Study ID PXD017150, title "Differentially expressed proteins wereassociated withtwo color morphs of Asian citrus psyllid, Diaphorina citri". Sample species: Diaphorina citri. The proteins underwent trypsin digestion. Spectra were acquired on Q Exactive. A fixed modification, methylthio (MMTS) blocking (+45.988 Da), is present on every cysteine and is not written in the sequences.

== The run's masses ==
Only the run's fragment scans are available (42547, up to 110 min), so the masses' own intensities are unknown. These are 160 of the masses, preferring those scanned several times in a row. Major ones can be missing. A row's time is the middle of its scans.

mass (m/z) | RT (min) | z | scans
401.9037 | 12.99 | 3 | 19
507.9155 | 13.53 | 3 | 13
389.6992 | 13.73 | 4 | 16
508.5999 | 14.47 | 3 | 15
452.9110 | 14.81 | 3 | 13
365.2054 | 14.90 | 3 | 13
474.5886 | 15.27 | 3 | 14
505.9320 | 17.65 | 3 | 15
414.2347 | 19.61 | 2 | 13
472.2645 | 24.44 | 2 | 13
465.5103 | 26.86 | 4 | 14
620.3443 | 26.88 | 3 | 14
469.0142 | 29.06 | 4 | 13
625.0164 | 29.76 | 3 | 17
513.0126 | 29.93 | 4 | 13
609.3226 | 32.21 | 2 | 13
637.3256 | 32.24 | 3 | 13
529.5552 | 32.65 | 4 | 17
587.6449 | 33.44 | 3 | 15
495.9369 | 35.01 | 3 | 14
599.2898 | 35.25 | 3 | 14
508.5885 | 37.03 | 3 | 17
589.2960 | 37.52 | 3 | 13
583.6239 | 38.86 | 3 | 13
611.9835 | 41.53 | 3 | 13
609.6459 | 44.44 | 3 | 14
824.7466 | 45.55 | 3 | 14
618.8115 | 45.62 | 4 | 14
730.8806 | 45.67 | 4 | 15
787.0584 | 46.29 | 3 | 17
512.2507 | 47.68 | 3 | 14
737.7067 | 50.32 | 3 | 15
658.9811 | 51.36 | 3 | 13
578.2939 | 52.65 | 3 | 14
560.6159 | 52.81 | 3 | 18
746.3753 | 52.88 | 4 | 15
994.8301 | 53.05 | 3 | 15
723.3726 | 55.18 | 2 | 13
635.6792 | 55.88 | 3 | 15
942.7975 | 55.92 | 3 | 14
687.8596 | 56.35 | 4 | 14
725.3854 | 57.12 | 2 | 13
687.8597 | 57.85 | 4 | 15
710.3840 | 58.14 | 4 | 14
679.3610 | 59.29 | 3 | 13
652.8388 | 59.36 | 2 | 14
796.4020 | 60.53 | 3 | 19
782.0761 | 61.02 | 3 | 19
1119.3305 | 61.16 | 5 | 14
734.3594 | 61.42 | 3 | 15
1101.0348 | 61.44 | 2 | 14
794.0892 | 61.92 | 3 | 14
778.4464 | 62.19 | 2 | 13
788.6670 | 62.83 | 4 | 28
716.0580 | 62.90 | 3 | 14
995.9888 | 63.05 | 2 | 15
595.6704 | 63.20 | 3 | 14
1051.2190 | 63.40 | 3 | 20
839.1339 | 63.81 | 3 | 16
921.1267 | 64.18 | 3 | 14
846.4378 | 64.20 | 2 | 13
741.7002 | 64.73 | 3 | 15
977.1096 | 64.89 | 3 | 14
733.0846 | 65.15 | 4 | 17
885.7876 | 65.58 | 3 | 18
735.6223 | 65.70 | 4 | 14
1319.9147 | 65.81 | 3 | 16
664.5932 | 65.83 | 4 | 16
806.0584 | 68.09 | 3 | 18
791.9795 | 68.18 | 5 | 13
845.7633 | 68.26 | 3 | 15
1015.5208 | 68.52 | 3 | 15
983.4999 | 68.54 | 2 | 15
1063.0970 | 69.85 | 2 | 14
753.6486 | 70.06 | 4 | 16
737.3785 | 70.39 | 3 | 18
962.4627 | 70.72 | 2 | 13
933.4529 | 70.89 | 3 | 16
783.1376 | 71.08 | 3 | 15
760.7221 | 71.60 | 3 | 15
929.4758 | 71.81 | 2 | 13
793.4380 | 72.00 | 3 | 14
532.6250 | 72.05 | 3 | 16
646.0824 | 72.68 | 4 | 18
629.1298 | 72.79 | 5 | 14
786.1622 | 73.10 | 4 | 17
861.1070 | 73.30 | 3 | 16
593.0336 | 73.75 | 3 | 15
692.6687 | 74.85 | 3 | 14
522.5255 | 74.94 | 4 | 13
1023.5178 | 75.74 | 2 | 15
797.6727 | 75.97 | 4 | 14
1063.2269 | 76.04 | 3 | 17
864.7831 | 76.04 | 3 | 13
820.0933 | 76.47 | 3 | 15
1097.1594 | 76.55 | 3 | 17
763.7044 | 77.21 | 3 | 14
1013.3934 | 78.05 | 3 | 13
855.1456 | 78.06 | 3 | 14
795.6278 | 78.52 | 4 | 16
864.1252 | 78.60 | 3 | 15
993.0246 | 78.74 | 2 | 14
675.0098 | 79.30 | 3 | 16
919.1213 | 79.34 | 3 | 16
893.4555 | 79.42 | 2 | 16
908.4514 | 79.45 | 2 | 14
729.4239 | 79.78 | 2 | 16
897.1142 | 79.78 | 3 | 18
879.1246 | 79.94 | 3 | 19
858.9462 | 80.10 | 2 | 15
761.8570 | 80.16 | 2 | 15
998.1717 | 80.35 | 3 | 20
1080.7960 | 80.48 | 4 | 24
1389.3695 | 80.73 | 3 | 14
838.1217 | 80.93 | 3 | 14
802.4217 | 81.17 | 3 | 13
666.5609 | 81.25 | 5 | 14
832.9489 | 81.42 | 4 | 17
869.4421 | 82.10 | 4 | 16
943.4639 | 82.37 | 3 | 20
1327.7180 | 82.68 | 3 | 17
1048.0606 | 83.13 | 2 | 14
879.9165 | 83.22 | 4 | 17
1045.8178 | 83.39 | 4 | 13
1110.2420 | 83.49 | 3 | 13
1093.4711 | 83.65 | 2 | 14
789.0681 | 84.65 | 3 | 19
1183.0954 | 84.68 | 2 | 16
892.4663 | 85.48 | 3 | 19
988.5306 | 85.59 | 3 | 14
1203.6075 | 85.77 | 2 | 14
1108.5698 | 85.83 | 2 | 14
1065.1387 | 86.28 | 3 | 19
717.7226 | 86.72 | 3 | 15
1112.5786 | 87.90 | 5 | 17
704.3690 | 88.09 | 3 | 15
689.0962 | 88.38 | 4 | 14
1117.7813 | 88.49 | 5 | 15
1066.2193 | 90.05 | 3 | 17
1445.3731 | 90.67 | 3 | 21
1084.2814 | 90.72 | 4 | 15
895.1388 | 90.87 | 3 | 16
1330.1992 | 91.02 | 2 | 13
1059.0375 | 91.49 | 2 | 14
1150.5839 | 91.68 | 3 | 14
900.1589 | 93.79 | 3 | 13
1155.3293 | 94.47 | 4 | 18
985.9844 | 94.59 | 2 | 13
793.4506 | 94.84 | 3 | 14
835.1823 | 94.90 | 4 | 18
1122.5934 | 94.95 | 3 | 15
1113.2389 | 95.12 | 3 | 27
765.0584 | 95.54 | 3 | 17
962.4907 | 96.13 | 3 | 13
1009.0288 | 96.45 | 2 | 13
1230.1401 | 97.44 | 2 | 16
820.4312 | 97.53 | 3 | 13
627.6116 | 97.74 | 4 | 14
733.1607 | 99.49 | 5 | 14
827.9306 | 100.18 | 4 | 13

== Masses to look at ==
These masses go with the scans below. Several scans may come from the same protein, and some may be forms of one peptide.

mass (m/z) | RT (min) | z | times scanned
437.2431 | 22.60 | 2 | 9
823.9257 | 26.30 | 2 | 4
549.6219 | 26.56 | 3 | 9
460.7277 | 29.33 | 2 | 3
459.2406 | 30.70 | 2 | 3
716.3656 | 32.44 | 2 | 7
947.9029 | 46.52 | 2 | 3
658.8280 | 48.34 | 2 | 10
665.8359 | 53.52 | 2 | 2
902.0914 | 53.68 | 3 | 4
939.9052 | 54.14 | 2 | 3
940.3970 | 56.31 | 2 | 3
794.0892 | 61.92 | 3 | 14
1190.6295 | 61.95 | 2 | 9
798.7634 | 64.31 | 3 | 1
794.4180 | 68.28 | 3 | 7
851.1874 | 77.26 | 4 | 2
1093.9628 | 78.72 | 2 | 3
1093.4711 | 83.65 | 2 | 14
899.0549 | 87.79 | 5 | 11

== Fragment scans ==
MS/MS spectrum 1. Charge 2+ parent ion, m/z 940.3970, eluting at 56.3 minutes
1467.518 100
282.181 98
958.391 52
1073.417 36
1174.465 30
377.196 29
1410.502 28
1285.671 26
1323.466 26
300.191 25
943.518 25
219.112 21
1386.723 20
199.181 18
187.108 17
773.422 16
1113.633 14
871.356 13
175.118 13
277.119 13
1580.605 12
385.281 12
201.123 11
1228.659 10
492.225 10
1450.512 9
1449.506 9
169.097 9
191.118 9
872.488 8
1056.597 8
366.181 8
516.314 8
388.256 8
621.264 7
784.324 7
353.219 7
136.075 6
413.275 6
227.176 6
Likeliest peptide: VSLIGSCTN[+0.9840]SSYEDMAR
Confidence in the match: 0.99
Next best: none close
Labelled peaks:
Imm-Y 136.075
b2-H2O 169.097
y1 175.118
b2 187.108
internal-LI-CO 199.181
internal-SL 201.123
internal-LI 227.176
b3-H2O 282.181
b3 300.191
y3 377.196
a4 385.281
b4 413.275
y4 492.225
y5 621.264
y6 784.324
y7 871.356
y8 958.391
y9 1073.417
y10 1174.465
y11 1323.466
y12 1410.502
y13-H2O 1449.506
y13-H2O iso1 1450.512
y13 1467.518
y14 1580.605

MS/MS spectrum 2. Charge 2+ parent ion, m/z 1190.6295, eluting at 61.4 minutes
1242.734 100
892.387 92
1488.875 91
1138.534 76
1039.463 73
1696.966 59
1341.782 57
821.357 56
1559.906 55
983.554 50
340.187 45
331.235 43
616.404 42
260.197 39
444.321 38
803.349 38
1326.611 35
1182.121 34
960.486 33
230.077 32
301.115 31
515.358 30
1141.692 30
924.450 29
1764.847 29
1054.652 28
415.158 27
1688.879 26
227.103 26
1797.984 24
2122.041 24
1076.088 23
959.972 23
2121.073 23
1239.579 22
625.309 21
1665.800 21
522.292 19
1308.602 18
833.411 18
Likeliest peptide: NDANPATHAFVTSPELVTALAIK
Confidence in the match: 0.99
Next best: none close
Labelled peaks:
internal-PE 227.103
b2 230.077
y2 260.197
b3 301.115
y3 331.235
internal-PEL 340.187
b4 415.158
y4 444.321
y5 515.358
y6 616.404
internal-PATHAF 625.309
b8-H2O 803.349
b8 821.357
b16++ 833.411
b9 892.387
b18-H2O++ 924.450
b19-H2O++ 959.972
y19++ 983.554
b10 1039.463
y10 1054.652
y21++ 1076.088
b11 1138.534
y11 1141.692
p-NH3++ 1182.121
b12 1239.579
y12 1242.734
b13-H2O 1308.602
b13 1326.611
y13 1341.782
y14 1488.875
y15 1559.906
b16 1665.800
y16 1696.966
b17 1764.847
b21 2121.073

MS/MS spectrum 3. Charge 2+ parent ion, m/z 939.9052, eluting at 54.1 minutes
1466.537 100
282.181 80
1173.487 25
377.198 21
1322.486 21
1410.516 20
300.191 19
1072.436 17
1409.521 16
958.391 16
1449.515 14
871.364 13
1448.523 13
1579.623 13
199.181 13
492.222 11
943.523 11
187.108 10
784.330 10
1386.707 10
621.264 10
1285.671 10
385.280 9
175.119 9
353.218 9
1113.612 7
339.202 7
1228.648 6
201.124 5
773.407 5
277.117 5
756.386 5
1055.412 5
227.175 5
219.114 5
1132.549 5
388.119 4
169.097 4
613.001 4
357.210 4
Relative to scan 1, this peptide measures about 0.98 Da lighter. The peaks in common include that scan's b3, y1, y3, y4, y5, y6, y7 and y8. Shifted by that mass: that scan's y9 to 1072.436, y10 to 1173.487, y11 to 1322.486, y12 to 1409.521, y13 to 1466.537.
Likeliest peptide: VSLIGSCTNSSYEDMAR
Confidence in the match: 0.99
Next best: none close
Labelled peaks:
b2-H2O 169.097
y1 175.119
b2 187.108
internal-LI-CO 199.181
internal-SL 201.124
internal-LI 227.175
b3-H2O 282.181
b3 300.191
y3 377.198
y4 492.222
y5 621.264
y6 784.330
y7 871.364
y8 958.391
y9-NH3 1055.412
y9 1072.436
y10 1173.487
y11 1322.486
y12 1409.521
y12 iso1 1410.516
y13-H2O 1448.523
y13-NH3 1449.515
y13 1466.537
y14 1579.623

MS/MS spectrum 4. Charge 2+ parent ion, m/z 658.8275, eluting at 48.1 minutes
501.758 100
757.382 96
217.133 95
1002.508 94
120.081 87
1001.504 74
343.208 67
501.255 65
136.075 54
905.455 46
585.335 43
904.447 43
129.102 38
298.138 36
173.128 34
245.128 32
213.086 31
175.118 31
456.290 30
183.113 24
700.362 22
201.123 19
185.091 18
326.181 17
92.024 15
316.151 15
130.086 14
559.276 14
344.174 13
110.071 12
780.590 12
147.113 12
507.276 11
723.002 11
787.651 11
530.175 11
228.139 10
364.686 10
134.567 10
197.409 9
Likeliest peptide: LSDPFGDELPAR
Confidence in the match: 0.99
Next best: none close
Labelled peaks:
Imm-F 120.081
a2 173.128
y1 175.118
b2-H2O 183.113
internal-DP-CO 185.091
b2 201.123
internal-DP 213.086
internal-PF-CO 217.133
internal-PF 245.128
b3-H2O 298.138
b3 316.151
y3-NH3 326.181
y3 343.208
y4 456.290
y9++ 501.255
y5 585.335
y6 700.362
y7 757.382
y8 904.447
y8 iso1 905.455
y9 1001.504

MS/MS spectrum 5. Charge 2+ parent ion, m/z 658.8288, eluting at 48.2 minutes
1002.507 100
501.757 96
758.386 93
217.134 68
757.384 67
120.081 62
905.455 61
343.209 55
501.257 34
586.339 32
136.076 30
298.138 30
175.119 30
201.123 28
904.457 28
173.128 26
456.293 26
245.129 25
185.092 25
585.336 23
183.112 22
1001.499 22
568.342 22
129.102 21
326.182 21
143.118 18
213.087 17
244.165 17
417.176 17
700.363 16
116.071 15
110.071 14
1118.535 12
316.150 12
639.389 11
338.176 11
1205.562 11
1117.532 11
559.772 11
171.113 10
The same precursor as scan 4 and at about the same time. Shared peaks include scan 4's y3, y4, y5, y6, y7, y8, y9 and y9++.
Likeliest peptide: LSDPFGDELPAR
Confidence in the match: 0.99
Next best: none close
Labelled peaks:
Imm-F 120.081
a2 173.128
y1 175.119
b2-H2O 183.112
internal-DP-CO 185.092
b2 201.123
internal-DP 213.087
internal-PF-CO 217.134
internal-PF 245.129
b3-H2O 298.138
b3 316.150
y3-NH3 326.182
y3 343.209
internal-DPFG 417.176
y4 456.293
y9++ 501.257
y5 585.336
y6 700.363
y7 757.384
y8 904.457
y9 1001.499

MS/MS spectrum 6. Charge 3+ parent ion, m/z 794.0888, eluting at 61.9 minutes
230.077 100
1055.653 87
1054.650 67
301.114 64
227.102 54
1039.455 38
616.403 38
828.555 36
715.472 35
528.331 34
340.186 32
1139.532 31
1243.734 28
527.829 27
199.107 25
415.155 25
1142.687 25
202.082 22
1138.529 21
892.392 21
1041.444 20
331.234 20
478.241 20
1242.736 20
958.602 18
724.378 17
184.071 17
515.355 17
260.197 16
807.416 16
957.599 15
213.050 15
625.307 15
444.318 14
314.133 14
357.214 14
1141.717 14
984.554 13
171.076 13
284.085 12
The same neutral mass as scan 2, in a different charge state and at about the same time. Recurring here: scan 2's b11, y2, y3, y4, y5, y6, y10 and y12.
Likeliest peptide: NDANPATHAFVTSPELVTALAIK
Confidence in the match: 0.99
Next best: none close
Labelled peaks:
internal-PE-CO 199.107
a2 202.082
b2-NH3 213.050
internal-PE 227.102
b2 230.077
y2 260.197
b3-NH3 284.085
b3 301.114
internal-SPE 314.133
y3 331.234
internal-PEL 340.186
internal-TALA 357.214
b4 415.155
y4 444.318
internal-PATHA 478.241
y5 515.355
y10++ 527.829
y10++ iso1 528.331
y6 616.403
internal-PATHAF 625.307
y7 715.472
y8 828.555
b9 892.392
y9 957.599
y9 iso1 958.602
b10 1039.455
y10 1054.650
y10 iso1 1055.653
b11 1138.529
y12 1242.736
y12 iso1 1243.734

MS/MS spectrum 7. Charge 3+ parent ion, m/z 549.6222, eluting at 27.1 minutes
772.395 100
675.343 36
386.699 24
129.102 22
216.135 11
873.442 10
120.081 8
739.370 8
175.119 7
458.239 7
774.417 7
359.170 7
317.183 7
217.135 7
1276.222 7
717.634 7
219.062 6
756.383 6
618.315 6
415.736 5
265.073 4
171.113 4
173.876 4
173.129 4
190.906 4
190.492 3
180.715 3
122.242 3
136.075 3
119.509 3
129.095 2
Likeliest peptide: SKTPFNVTPGSEQVR
Confidence in the match: 0.99
Next best: none close
Labelled peaks:
Imm-F 120.081
y1 175.119
b2 216.135
b3 317.183
internal-PFN 359.170
y7++ 386.699
internal-PFNV 458.239
y5 618.315
b6 675.343
y7 772.395
b7 774.417
y8 873.442

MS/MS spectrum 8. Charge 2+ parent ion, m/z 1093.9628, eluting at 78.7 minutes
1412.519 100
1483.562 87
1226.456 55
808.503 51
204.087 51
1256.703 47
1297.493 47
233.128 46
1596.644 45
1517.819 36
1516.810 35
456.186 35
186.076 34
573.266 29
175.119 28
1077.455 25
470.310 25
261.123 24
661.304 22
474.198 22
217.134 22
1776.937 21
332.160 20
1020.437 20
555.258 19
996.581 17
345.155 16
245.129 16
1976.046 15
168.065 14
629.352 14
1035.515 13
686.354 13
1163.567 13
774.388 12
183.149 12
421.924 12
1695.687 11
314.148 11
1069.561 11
Likeliest peptide: EFGGTVLAN[+0.9840]ACGPCIGQWDR
Confidence in the match: 0.99
Next best: none close
Labelled peaks:
y1 175.119
b5-H2O 474.198
b6-H2O 573.266
y5 661.304
b7-H2O 686.354
y6 774.388
y8 1020.437
y9 1077.455
y10 1226.456
y11 1297.493
y12 1412.519
y13 1483.562
y14 1596.644

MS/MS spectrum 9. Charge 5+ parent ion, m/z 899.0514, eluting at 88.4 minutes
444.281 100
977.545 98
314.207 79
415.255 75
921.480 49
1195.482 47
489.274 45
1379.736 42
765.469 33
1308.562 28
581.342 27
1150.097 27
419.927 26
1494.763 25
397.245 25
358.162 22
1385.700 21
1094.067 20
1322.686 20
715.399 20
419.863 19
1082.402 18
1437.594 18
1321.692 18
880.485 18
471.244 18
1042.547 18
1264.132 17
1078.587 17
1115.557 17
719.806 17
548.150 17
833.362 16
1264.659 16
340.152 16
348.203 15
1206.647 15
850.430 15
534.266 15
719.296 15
Likeliest peptide: SLLTPDEGCKYDQLIELDLNTLEPHIN[+0.9840]GPFTPDLAHPISK
Confidence in the match: 0.90
Next best: none close
Labelled peaks:
b3 314.207
internal-ELD-H2O 340.152
internal-PHI 348.203
internal-ELD 358.162
b4-H2O 397.245
b4 415.255
y4 444.281
internal-IELD 471.244
y9++ 489.274
internal-PDLAH 534.266
internal-PDEGC 548.150
y5 581.342
y7 765.469
y8 880.485
y17++ 921.480
y9 977.545
y19++ 1042.547
y10 1078.587
y21++ 1150.097
y22++ 1206.647
y23++ 1264.132
y12 1322.686
y13 1379.736
y14 1494.763

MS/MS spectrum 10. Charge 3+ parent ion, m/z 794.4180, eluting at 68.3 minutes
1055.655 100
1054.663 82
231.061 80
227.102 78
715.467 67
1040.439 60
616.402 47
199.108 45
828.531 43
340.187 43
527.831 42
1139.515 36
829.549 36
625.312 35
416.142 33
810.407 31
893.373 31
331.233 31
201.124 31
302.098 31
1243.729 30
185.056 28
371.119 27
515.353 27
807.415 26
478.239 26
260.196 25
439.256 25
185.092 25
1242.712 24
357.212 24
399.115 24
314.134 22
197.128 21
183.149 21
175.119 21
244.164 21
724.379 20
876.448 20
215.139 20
Relative to scan 6, the neutral mass is about 0.99 Da heavier. The peaks in common include scan 6's y2, y3, y5, y6, y7, y10, y10++ and y12. Shifted by that mass: scan 6's b2 to 231.061, b3 to 302.098, b4 to 416.142, b9 to 893.373, b10 to 1040.439.
Likeliest peptide: N[+0.9840]DANPATHAFVTSPELVTALAIK
Confidence in the match: 0.98
Next best: none close
Labelled peaks:
internal-SP 185.092
internal-PE-CO 199.108
internal-VT 201.124
internal-PE 227.102
b2 231.061
y2 260.196
b3 302.098
internal-SPE 314.134
y3 331.233
internal-PEL 340.187
internal-TALA 357.212
b4-NH3 399.115
b4 416.142
internal-PELV 439.256
internal-PATHA 478.239
y5 515.353
y10++ 527.831
y6 616.402
internal-PATHAF 625.312
y7 715.467
b9 893.373
b10 1040.439
y10 1054.663
b11 1139.515
y12 1242.712

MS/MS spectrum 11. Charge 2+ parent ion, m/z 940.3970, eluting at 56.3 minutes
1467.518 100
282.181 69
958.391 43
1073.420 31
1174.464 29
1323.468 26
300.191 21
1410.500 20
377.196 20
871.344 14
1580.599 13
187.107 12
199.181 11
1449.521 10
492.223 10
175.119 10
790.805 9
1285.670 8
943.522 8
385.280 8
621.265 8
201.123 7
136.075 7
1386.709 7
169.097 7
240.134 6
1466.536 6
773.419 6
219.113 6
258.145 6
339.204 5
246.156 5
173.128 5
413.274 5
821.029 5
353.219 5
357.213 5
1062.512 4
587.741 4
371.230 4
Same precursor as scan 1 and at about the same time. Recurring here: scan 1's y5, y8, y9, y10, y11, y12, y13 and y14.
Likeliest peptide: VSLIGSCTN[+0.9840]SSYEDMAR
Confidence in the match: 0.99
Next best: none close
Labelled peaks:
Imm-Y 136.075
b2-H2O 169.097
internal-SL-CO 173.128
y1 175.119
b2 187.107
internal-SL 201.123
internal-IGS-H2O 240.134
y2 246.156
internal-IGS 258.145
b3-H2O 282.181
b3 300.191
internal-SLIG 371.230
y3 377.196
a4 385.280
b4 413.274
y4 492.223
y10++ 587.741
y5 621.265
y14++ 790.805
y8 958.391
y9 1073.420
y10 1174.464
y11 1323.468
y12 1410.500
y13 1467.518
y14 1580.599

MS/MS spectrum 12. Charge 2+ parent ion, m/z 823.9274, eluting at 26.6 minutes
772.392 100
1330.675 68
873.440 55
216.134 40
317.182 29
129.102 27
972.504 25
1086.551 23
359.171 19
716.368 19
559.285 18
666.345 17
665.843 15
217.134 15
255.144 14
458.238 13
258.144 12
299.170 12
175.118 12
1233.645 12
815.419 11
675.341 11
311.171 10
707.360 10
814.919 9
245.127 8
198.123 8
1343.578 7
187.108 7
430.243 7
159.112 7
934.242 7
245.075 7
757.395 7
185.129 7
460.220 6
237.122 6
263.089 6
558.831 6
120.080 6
Same neutral mass as scan 7, in a different charge state and at about the same time. Shared peaks include scan 7's b2, b3, b6, y1, y7 and y8.
Likeliest peptide: SKTPFNVTPGSEQVR
Confidence in the match: 0.99
Next best: none close
Labelled peaks:
Imm-F 120.080
y1 175.118
b2-H2O 198.123
b2 216.134
internal-PF-CO 217.134
internal-PF 245.127
b3-H2O 299.170
b3 317.182
internal-PFN 359.171
internal-PFNV 458.238
internal-TPFN 460.220
internal-PFNVT 559.285
y12++ 665.843
y12++ iso1 666.345
b6 675.341
y13-H2O++ 707.360
y13++ 716.368
b7-NH3 757.395
y7 772.392
p-H2O++ 814.919
p-NH3++ 815.419
y8 873.440
b9 972.504
y10 1086.551
y12 1330.675

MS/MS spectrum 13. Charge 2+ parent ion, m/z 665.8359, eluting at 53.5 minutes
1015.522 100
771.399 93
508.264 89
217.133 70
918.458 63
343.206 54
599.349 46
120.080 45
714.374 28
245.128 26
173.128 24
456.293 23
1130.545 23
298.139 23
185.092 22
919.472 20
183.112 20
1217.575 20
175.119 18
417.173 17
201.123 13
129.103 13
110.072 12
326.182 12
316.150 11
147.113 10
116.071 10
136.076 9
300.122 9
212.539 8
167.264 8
Against scan 5, the neutral mass is about 14.01 Da heavier. The peaks in common include scan 5's b2, b3, y1, y3 and y4. Shifted by that mass: that scan's y5 to 599.349, y6 to 714.374, y7 to 771.399, y8 to 918.458, y9 to 1015.522.
Likeliest peptide: LSDPFGDE[+14.0157]LPAR
Confidence in the match: 0.90
Next best: none close
Labelled peaks:
Imm-F 120.080
a2 173.128
y1 175.119
b2-H2O 183.112
b2 201.123
internal-PF-CO 217.133
internal-PF 245.128
b3-H2O 298.139
b3 316.150
y3-NH3 326.182
y3 343.206
internal-DPFG 417.173
y4 456.293
y9++ 508.264
y5 599.349
y6 714.374
y7 771.399
y8 918.458
y9 1015.522
y10 1130.545
y11 1217.575

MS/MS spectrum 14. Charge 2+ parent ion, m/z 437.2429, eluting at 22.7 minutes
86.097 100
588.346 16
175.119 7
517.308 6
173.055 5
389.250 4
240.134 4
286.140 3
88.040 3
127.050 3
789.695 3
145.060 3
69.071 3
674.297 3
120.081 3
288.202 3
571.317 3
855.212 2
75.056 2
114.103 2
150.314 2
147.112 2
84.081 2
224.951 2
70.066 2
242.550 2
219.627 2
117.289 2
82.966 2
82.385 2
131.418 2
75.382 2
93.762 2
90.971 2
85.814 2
Likeliest peptide: DGIAQTLR
Confidence in the match: 0.99
Next best: none close
Labelled peaks:
Imm-L/I 86.097
a1 88.040
a2 145.060
b2 173.055
y1 175.119
b3 286.140
y2 288.202
y3 389.250
y4 517.308
y5-NH3 571.317
y5 588.346

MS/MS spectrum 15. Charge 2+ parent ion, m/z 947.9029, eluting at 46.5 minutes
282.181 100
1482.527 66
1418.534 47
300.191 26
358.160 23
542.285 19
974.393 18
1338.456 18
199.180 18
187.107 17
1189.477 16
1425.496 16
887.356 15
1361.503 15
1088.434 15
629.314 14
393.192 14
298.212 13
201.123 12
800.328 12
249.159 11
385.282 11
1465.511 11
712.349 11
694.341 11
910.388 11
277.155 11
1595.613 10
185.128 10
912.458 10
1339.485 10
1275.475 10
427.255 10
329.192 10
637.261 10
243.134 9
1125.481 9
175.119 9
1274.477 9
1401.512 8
Compared with scan 3, the neutral mass is about 16.00 Da heavier. Shared peaks include that scan's b2, b3 and y1. Shifted by that mass: scan 3's y3 to 393.192, y5 to 637.261, y6 to 800.328, y7 to 887.356, y8 to 974.393.
Likeliest peptide: VSLIGSCTNSSYEDM[+15.9949]AR
Confidence in the match: 0.99
Next best: none close
Labelled peaks:
y1 175.119
b2 187.107
internal-SL 201.123
b3-H2O 282.181
b3 300.191
y3-CH4SO 329.192
y3 393.192
y5 637.261
y6 800.328
y7 887.356
y8-CH4SO 910.388
y8 974.393
y9 1088.434
y10-CH4SO 1125.481
y10 1189.477
y11-CH4SO 1274.477
y11-CH4SO iso1 1275.475
y12-CH4SO 1361.503
y13-CH4SO 1418.534
y12 1425.496
y13-NH3 1465.511
y13 1482.527
y14 1595.613

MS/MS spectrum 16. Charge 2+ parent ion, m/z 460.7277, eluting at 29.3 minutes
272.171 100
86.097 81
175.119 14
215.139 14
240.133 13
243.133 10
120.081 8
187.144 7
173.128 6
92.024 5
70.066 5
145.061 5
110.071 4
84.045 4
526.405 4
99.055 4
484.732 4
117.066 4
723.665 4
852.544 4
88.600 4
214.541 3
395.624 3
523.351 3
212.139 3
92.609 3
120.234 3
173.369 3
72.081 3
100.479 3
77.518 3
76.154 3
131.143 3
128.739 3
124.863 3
Likeliest peptide: GSLEFDPR
Confidence in the match: 0.80
Next best: none close
Labelled peaks:
Imm-P 70.066
Imm-E-H2O 84.045
Imm-L/I 86.097
a2 117.066
Imm-F 120.081
b2 145.061
y1 175.119
internal-LE-CO 215.139
b3-H2O 240.133
internal-LE 243.133
y2 272.171

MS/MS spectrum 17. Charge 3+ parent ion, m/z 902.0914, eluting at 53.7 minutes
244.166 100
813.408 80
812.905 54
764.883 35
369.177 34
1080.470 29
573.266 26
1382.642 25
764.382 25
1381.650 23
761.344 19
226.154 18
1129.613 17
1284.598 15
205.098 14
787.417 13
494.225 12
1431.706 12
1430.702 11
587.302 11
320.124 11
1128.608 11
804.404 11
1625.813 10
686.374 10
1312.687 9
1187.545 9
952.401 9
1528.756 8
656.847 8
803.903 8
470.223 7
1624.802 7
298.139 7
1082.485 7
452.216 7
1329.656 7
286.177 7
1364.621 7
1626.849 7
Likeliest peptide: GFDPGVDTYQPPPSDGSSLTVEVDPK
Confidence in the match: 0.90
Next best: none close
Labelled peaks:
b2 205.098
y2-H2O 226.154
y2 244.166
b3 320.124
internal-DPGV 369.177
internal-PGVDT 470.223
internal-PPPSD 494.225
b6 573.266
y5 587.302
y6 686.374
y15++ 764.382
y15++ iso1 764.883
y7 787.417
y16-H2O++ 803.903
y16-NH3++ 804.404
y16++ 812.905
y16++ iso1 813.408
b9 952.401
b10 1080.470
y14 1430.702
y14 iso1 1431.706
y16 1624.802
y16 iso1 1625.813

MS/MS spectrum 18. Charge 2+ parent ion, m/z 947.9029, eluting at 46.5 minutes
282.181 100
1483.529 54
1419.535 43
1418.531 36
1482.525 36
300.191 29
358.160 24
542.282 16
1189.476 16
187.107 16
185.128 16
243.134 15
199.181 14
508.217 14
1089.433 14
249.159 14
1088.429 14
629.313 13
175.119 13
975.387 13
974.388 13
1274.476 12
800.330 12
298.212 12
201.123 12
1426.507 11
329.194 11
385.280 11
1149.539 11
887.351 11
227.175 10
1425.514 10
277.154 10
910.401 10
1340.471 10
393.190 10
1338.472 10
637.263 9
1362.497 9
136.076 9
Same precursor as scan 15 and at about the same time. Shared peaks include that scan's y5, y6, y7, y8, y9, y10, y12 and y13.
Likeliest peptide: VSLIGSCTNSSYEDM[+15.9949]AR
Confidence in the match: 0.99
Next best: none close
Labelled peaks:
Imm-Y 136.076
y1 175.119
b2 187.107
internal-LI-CO 199.181
internal-SL 201.123
internal-LI 227.175
b3-H2O 282.181
b3 300.191
y3-CH4SO 329.194
y3 393.190
y4 508.217
y5 637.263
y6 800.330
y7 887.351
y8 974.388
y8 iso1 975.387
y9 1088.429
y9 iso1 1089.433
y10 1189.476
y11-CH4SO 1274.476
y11 1338.472
y13-CH4SO 1418.531
y13-CH4SO iso1 1419.535
y12 1425.514
y12 iso1 1426.507
y13 1482.525
y13 iso1 1483.529

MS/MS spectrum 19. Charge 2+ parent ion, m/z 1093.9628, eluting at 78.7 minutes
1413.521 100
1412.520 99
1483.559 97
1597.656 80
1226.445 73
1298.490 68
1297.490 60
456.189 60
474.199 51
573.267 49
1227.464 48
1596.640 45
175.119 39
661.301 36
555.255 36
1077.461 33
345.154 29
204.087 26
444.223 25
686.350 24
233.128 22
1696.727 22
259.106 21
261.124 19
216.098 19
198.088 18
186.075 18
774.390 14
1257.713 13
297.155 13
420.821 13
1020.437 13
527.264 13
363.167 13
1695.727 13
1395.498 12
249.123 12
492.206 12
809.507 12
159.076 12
Same precursor as scan 8 and at about the same time. The peaks in common include scan 8's y6, y8, y9, y10, y11, y12, y13 and y14.
Likeliest peptide: EFGGTVLAN[+0.9840]ACGPCIGQWDR
Confidence in the match: 0.98
Next best: none close
Labelled peaks:
internal-GT 159.076
y1 175.119
internal-GGT-H2O 198.088
internal-GGT 216.098
a2 249.123
b2-H2O 259.106
internal-FGGT 363.167
b5-H2O 474.199
b5 492.206
b6-H2O 573.267
y5 661.301
b7-H2O 686.350
y6 774.390
y8 1020.437
y9 1077.461
y10 1226.445
y11 1297.490
y11 iso1 1298.490
b14-H2O 1395.498
y12 1412.520
b14 1413.521
y13 1483.559
y14 1596.640
y14 iso1 1597.656
y15 1695.727
y15 iso1 1696.727

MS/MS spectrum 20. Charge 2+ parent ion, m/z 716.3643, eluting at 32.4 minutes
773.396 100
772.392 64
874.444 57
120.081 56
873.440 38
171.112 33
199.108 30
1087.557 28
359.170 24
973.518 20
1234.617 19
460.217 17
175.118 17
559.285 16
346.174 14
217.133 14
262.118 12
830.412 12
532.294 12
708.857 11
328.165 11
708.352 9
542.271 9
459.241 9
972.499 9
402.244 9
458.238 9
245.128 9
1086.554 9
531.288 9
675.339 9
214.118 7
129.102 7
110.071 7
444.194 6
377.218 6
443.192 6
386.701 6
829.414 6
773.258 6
Against scan 12, the neutral mass is about 215.13 Da lighter. Shared peaks include that scan's y1, y7, y8 and y10. Moved by the same mass: that scan's b6 to 460.217 (b4 here).
Likeliest peptide: TPFNVTPGSEQVR
Confidence in the match: 0.99
Next best: none close
Labelled peaks:
Imm-F 120.081
a2 171.112
y1 175.118
b2 199.108
internal-NV 214.118
internal-PF-CO 217.133
internal-PF 245.128
internal-FN 262.118
b3-H2O 328.165
b3 346.174
internal-PFN 359.170
y7++ 386.701
y3 402.244
b4-NH3 443.192
internal-PFNV 458.238
b4 460.217
y4 531.288
b5 559.285
y6 675.339
y7 772.392
y8 873.440
y9 972.499
y10 1086.554

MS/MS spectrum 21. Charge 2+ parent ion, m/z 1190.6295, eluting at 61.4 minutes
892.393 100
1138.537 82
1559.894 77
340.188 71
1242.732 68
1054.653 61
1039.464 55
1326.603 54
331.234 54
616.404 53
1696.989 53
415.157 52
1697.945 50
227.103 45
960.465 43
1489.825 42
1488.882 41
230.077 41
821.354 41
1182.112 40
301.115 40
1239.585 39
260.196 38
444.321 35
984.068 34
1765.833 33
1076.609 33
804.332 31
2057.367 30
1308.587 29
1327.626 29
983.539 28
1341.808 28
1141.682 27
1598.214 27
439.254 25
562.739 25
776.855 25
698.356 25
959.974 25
The same precursor as scan 2 and at about the same time. Shared peaks include scan 2's y10, y11, y12, y13, y14, y15, y16 and y19++.
Likeliest peptide: NDANPATHAFVTSPELVTALAIK
Confidence in the match: 0.99
Next best: none close
Labelled peaks:
internal-PE 227.103
b2 230.077
y2 260.196
b3 301.115
y3 331.234
internal-PEL 340.188
b4 415.157
internal-PELV 439.254
y4 444.321
y6 616.404
b15++ 776.855
b8-NH3 804.332
b8 821.354
b9 892.393
b19-H2O++ 959.974
b19-NH3++ 960.465
y19++ 983.539
b10 1039.464
y10 1054.653
b11 1138.537
y11 1141.682
p-NH3++ 1182.112
b12 1239.585
y12 1242.732
b13-H2O 1308.587
b13 1326.603
y13 1341.808
y14 1488.882
y15 1559.894
y16 1696.989

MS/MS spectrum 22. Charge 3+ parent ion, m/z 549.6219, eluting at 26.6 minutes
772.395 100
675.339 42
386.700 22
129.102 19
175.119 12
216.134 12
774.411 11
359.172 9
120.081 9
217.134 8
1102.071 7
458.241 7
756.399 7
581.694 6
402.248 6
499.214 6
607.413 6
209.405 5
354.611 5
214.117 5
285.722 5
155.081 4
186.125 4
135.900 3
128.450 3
The same precursor as scan 7. Shared peaks include scan 7's b2, b6, b7, y1, y7 and y7++.
Likeliest peptide: SKTPFNVTPGSEQVR
Confidence in the match: 0.90
Next best: none close
Labelled peaks:
Imm-F 120.081
internal-PG 155.081
y1 175.119
internal-NV 214.117
b2 216.134
internal-PFN 359.172
y7++ 386.700
y3 402.248
internal-PFNV 458.241
internal-PGSEQ 499.214
b6 675.339
b7-H2O 756.399
y7 772.395
b7 774.411

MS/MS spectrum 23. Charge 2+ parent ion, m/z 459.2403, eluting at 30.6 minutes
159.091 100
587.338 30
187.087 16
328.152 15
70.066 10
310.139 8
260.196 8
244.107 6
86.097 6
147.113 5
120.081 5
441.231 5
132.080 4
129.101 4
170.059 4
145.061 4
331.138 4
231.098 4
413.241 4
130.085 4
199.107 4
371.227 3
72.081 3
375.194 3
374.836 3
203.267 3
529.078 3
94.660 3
Likeliest peptide: SGWPTEIK
Confidence in the match: 0.95
Next best: none close
Labelled peaks:
Imm-P 70.066
Imm-L/I 86.097
y1-H2O 129.101
y1-NH3 130.085
b2 145.061
y1 147.113
Imm-W 159.091
internal-PT 199.107
internal-TE 231.098
internal-GW 244.107
y2 260.196
internal-PTE-H2O 310.139
internal-PTE 328.152
b3 331.138
y3-H2O 371.227
internal-PTEI 441.231
y5 587.338

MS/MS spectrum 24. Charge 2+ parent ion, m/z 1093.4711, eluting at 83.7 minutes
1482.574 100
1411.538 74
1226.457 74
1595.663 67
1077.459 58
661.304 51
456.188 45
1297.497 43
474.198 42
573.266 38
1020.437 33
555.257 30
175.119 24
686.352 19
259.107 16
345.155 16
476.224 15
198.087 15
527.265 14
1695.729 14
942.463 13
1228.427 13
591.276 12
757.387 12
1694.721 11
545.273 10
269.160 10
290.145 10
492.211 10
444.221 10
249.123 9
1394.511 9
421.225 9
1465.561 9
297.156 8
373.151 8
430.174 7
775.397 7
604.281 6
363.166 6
Against scan 8, the neutral mass is about 0.98 Da lighter. Recurring here: that scan's y1, y5, y8, y9, y10 and y11. Shifted by that mass: scan 8's y12 to 1411.538, y13 to 1482.574, y14 to 1595.663.
Likeliest peptide: EFGGTVLANACGPCIGQWDR
Confidence in the match: 0.99
Next best: none close
Labelled peaks:
y1 175.119
a2 249.123
b2-H2O 259.107
y2 290.145
internal-FGGT 363.166
b4-H2O 373.151
internal-QWD 430.174
b5-H2O 474.198
y3 476.224
b5 492.211
b6-H2O 573.266
b6 591.276
y4 604.281
y5 661.304
b7-H2O 686.352
b8-H2O 757.387
b8 775.397
b10-H2O 942.463
y8 1020.437
y9 1077.459
y10 1226.457
y11 1297.497
y12 1411.538
y13 1482.574
y14 1595.663
y15 1694.721
y15 iso1 1695.729

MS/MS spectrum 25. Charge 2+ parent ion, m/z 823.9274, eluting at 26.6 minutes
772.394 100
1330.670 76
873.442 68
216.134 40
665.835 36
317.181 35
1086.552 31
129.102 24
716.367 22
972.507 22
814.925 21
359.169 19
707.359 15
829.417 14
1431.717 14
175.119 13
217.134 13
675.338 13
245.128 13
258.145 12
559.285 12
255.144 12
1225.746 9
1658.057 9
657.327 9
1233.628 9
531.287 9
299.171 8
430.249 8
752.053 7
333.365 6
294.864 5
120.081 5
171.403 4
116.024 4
The same precursor as scan 12 and at about the same time. Recurring here: that scan's b9, y1, y7, y8, y10, y12, y12++ and y13++.
Likeliest peptide: SKTPFNVTPGSEQVR
Confidence in the match: 0.99
Next best: none close
Labelled peaks:
Imm-F 120.081
y1 175.119
b2 216.134
internal-PF-CO 217.134
internal-PF 245.128
b3-H2O 299.171
b3 317.181
internal-PFN 359.169
y4 531.287
internal-PFNVT 559.285
b6-H2O 657.327
y12++ 665.835
b6 675.338
y13-H2O++ 707.359
y13++ 716.367
y7 772.394
p-H2O++ 814.925
y8 873.442
b9 972.507
y10 1086.552
y11 1233.628
y12 1330.670
y13 1431.717

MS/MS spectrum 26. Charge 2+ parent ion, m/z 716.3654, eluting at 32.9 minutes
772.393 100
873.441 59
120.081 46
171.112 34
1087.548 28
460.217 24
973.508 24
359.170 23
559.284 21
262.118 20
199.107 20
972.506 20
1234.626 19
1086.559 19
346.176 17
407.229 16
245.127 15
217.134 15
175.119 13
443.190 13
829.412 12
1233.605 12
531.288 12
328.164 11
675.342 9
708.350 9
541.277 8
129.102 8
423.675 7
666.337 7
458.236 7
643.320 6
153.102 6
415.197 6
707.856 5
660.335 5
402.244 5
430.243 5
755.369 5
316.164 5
Same precursor as scan 20 and at about the same time. Shared peaks include scan 20's y1, y3, y4, y6, y7, y8, y9 and y10.
Likeliest peptide: TPFNVTPGSEQVR
Confidence in the match: 0.99
Next best: none close
Labelled peaks:
Imm-F 120.081
a2 171.112
y1 175.119
b2 199.107
internal-PF-CO 217.134
internal-PF 245.127
internal-FN 262.118
b3-H2O 328.164
b3 346.176
internal-PFN 359.170
y3 402.244
b4-NH3 443.190
internal-PFNV 458.236
b4 460.217
y4 531.288
b5-H2O 541.277
b5 559.284
b6 660.335
y6 675.342
p-NH3++ 707.856
y7-NH3 755.369
y7 772.393
y8 873.441
y9 972.506
y9 iso1 973.508
y10 1086.559

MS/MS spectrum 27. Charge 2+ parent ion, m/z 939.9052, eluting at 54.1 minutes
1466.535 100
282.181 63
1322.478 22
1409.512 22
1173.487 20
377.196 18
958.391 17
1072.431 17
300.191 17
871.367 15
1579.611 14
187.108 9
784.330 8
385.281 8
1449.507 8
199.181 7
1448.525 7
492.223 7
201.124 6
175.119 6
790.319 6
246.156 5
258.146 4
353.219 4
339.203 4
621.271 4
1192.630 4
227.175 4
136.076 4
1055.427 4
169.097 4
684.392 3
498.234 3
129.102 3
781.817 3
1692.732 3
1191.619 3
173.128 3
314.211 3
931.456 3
The same precursor as scan 3 and at about the same time. The peaks in common include that scan's y7, y8, y9, y10, y11, y12, y13 and y14.
Likeliest peptide: VSLIGSCTNSSYEDMAR
Confidence in the match: 0.99
Next best: none close
Labelled peaks:
Imm-Y 136.076
b2-H2O 169.097
internal-SL-CO 173.128
y1 175.119
b2 187.108
internal-LI-CO 199.181
internal-SL 201.124
internal-LI 227.175
y2 246.156
internal-IGS 258.146
b3-H2O 282.181
b3 300.191
y3 377.196
y4 492.223
y5 621.271
y6 784.330
y14++ 790.319
y7 871.367
y8 958.391
y9 1072.431
y10 1173.487
y11 1322.478
y12 1409.512
y13-H2O 1448.525
y13-NH3 1449.507
y13 1466.535
y14 1579.611

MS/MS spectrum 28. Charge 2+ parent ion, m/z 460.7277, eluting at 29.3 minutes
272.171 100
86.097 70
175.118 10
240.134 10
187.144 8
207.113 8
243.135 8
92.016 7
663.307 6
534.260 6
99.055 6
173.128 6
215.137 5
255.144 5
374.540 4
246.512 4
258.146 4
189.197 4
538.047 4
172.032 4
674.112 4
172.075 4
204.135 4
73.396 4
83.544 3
Likeliest peptide: GSLEFDPR
Confidence in the match: 0.99
Next best: none close
Labelled peaks:
Imm-L/I 86.097
y1 175.118
internal-LE-CO 215.137
b3-H2O 240.134
internal-LE 243.135
y2-NH3 255.144
b3 258.146
y2 272.171
b5 534.260
y5 663.307

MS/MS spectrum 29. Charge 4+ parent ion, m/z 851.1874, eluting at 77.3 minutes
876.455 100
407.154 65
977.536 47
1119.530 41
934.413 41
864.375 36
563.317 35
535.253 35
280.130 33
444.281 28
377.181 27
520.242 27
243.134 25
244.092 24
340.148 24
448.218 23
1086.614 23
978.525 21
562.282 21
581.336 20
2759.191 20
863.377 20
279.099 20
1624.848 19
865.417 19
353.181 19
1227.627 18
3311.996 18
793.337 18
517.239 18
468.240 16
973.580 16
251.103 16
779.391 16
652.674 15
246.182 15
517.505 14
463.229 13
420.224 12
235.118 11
Likeliest peptide: YDQLIELDLNTLEPHIN[+0.9840]GPFTPDLAHPISK
Confidence in the match: 0.45
Next best: YDQLIELDLN[+0.9840]TLEPHINGPFTPDLAHPISK (0.15)
Labelled peaks, assuming the first:
a2 251.103
b2 279.099
b3 407.154
y4 444.281
internal-PHIN[+0.9840] 463.229
b4 520.242
y5 581.336
y9 977.536

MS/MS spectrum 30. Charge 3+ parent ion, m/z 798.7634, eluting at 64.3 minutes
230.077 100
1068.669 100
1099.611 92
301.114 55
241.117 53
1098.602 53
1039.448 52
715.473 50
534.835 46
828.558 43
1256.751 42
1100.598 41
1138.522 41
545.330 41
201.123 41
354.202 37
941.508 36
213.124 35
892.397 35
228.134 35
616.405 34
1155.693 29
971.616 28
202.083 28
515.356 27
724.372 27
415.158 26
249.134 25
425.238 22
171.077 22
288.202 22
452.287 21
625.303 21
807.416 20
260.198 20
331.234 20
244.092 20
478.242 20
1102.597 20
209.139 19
Relative to scan 6, this peptide measures about 14.02 Da heavier. Recurring here: scan 6's b9, b11, y2, y3, y5, y6, y7 and y8. Moved by the same mass, divided by the ion's charge: scan 6's y9 to 971.616, y10 to 1068.669, y10++ to 534.835, y12 to 1256.751.
Likeliest peptide: NDANPATHAFVTSPE[+14.0157]LVTALAIK
Confidence in the match: 0.90
Next best: none close
Labelled peaks:
internal-VT 201.123
a2 202.083
internal-PE[+14.0157]-CO 213.124
b2 230.077
internal-PE[+14.0157] 241.117
y2 260.198
b3 301.114
y3 331.234
internal-PE[+14.0157]L 354.202
b4 415.158
internal-PATHA 478.242
y5 515.356
y10++ 534.835
y6 616.405
y7 715.473
y8 828.558
b9 892.397
y9 971.616
y10 1068.669
b11 1138.522
y11 1155.693
y12 1256.751

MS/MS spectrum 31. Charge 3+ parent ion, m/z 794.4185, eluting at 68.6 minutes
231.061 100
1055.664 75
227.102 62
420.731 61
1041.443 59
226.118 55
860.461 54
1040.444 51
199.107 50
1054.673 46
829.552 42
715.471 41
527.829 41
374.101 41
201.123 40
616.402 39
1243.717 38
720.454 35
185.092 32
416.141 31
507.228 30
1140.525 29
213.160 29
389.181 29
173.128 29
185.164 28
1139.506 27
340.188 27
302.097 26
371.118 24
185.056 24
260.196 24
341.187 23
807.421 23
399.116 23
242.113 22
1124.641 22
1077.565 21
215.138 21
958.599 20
Same precursor as scan 10 and at about the same time. The peaks in common include that scan's b3, b4, b10, b11, y2, y6, y7 and y10++.
Likeliest peptide: N[+0.9840]DANPATHAFVTSPELVTALAIK
Confidence in the match: 0.90
Next best: none close
Labelled peaks:
b2 231.061
y2 260.196
b3 302.097
internal-PEL 340.188
b4-NH3 399.116
b4 416.141
y10++ 527.829
y6 616.402
y7 715.471
b10 1040.444
b10 iso1 1041.443
b11 1139.506

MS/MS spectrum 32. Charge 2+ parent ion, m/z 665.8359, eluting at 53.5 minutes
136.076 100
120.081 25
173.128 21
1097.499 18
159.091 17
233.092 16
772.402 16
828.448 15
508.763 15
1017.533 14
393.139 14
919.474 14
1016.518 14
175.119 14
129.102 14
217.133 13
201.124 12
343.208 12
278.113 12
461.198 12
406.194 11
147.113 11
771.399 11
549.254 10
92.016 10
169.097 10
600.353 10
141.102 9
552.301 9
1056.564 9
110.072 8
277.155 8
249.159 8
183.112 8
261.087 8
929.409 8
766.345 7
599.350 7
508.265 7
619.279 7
Same precursor as scan 13 and at about the same time. The peaks in common include that scan's b2, y1, y3, y5, y7 and y9++.
Likeliest peptide: LSDPFGDE[+14.0157]LPAR
Confidence in the match: 0.85
Next best: none close
Labelled peaks:
Imm-F 120.081
a2 173.128
y1 175.119
b2-H2O 183.112
b2 201.124
y3 343.208
y9++ 508.265
y5 599.350
y7 771.399

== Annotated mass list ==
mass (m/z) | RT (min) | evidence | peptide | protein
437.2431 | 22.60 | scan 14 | DGIAQTLR | Aconitate hydratase, mitochondrial (A0A3Q0IZI1)
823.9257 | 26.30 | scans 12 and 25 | SKTPFNVTPGSEQVR | Aconitate hydratase, mitochondrial (A0A3Q0IZI1)
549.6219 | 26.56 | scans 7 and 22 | SKTPFNVTPGSEQVR | Aconitate hydratase, mitochondrial (A0A3Q0IZI1)
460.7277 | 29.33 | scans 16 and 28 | GSLEFDPR | Aconitate hydratase, mitochondrial (A0A3Q0IZI1)
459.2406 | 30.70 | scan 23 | SGWPTEIK | Aconitate hydratase, mitochondrial (A0A3Q0IZI1)
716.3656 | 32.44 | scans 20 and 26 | TPFNVTPGSEQVR | Aconitate hydratase, mitochondrial (A0A3Q0IZI1)
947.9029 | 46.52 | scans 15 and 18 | VSLIGSCTNSSYEDM[+15.9949]AR | Aconitate hydratase, mitochondrial (A0A3Q0IZI1)
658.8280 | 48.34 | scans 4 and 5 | LSDPFGDELPAR | Aconitate hydratase, mitochondrial (A0A3Q0IZI1)
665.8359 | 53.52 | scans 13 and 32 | LSDPFGDE[+14.0157]LPAR | Aconitate hydratase, mitochondrial (A0A3Q0IZI1)
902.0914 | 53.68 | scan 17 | GFDPGVDTYQPPPSDGSSLTVEVDPK | Aconitate hydratase, mitochondrial (A0A3Q0IZI1)
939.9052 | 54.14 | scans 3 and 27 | VSLIGSCTNSSYEDMAR | Aconitate hydratase, mitochondrial (A0A3Q0IZI1)
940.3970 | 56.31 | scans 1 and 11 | VSLIGSCTN[+0.9840]SSYEDMAR | Aconitate hydratase, mitochondrial (A0A3Q0IZI1)
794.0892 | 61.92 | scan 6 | NDANPATHAFVTSPELVTALAIK | Aconitate hydratase, mitochondrial (A0A3Q0IZI1)
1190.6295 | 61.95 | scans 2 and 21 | NDANPATHAFVTSPELVTALAIK | Aconitate hydratase, mitochondrial (A0A3Q0IZI1)
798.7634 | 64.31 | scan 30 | NDANPATHAFVTSPE[+14.0157]LVTALAIK | Aconitate hydratase, mitochondrial (A0A3Q0IZI1)
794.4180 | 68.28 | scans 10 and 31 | N[+0.9840]DANPATHAFVTSPELVTALAIK | Aconitate hydratase, mitochondrial (A0A3Q0IZI1)
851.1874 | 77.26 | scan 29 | YDQLIELDLNTLEPHIN[+0.9840]GPFTPDLAHPISK (only a guess) | Aconitate hydratase, mitochondrial (A0A3Q0IZI1), if the peptide is right
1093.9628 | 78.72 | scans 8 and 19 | EFGGTVLAN[+0.9840]ACGPCIGQWDR | Aconitate hydratase, mitochondrial (A0A3Q0IZI1)
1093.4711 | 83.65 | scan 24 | EFGGTVLANACGPCIGQWDR | Aconitate hydratase, mitochondrial (A0A3Q0IZI1)
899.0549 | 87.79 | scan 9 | SLLTPDEGCKYDQLIELDLNTLEPHIN[+0.9840]GPFTPDLAHPISK | Aconitate hydratase, mitochondrial (A0A3Q0IZI1)

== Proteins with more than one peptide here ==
- Scans 1, 2, 3, 4, 5, 6, 7, 8, 9, 10, 11, 12, 13, 14, 15, 17, 18, 19, 20, 21, 22, 23, 24, 25, 26, 27, 28, 30, 31 and 32: 11 peptides of Aconitate hydratase, mitochondrial (LOC103510188, A0A3Q0IZI1). These scans cover residues 330-369, 377-401, 416-430, 436-463, 486-516 and 530-567 of its 788 residues. Scans 16 and 29 may belong here too.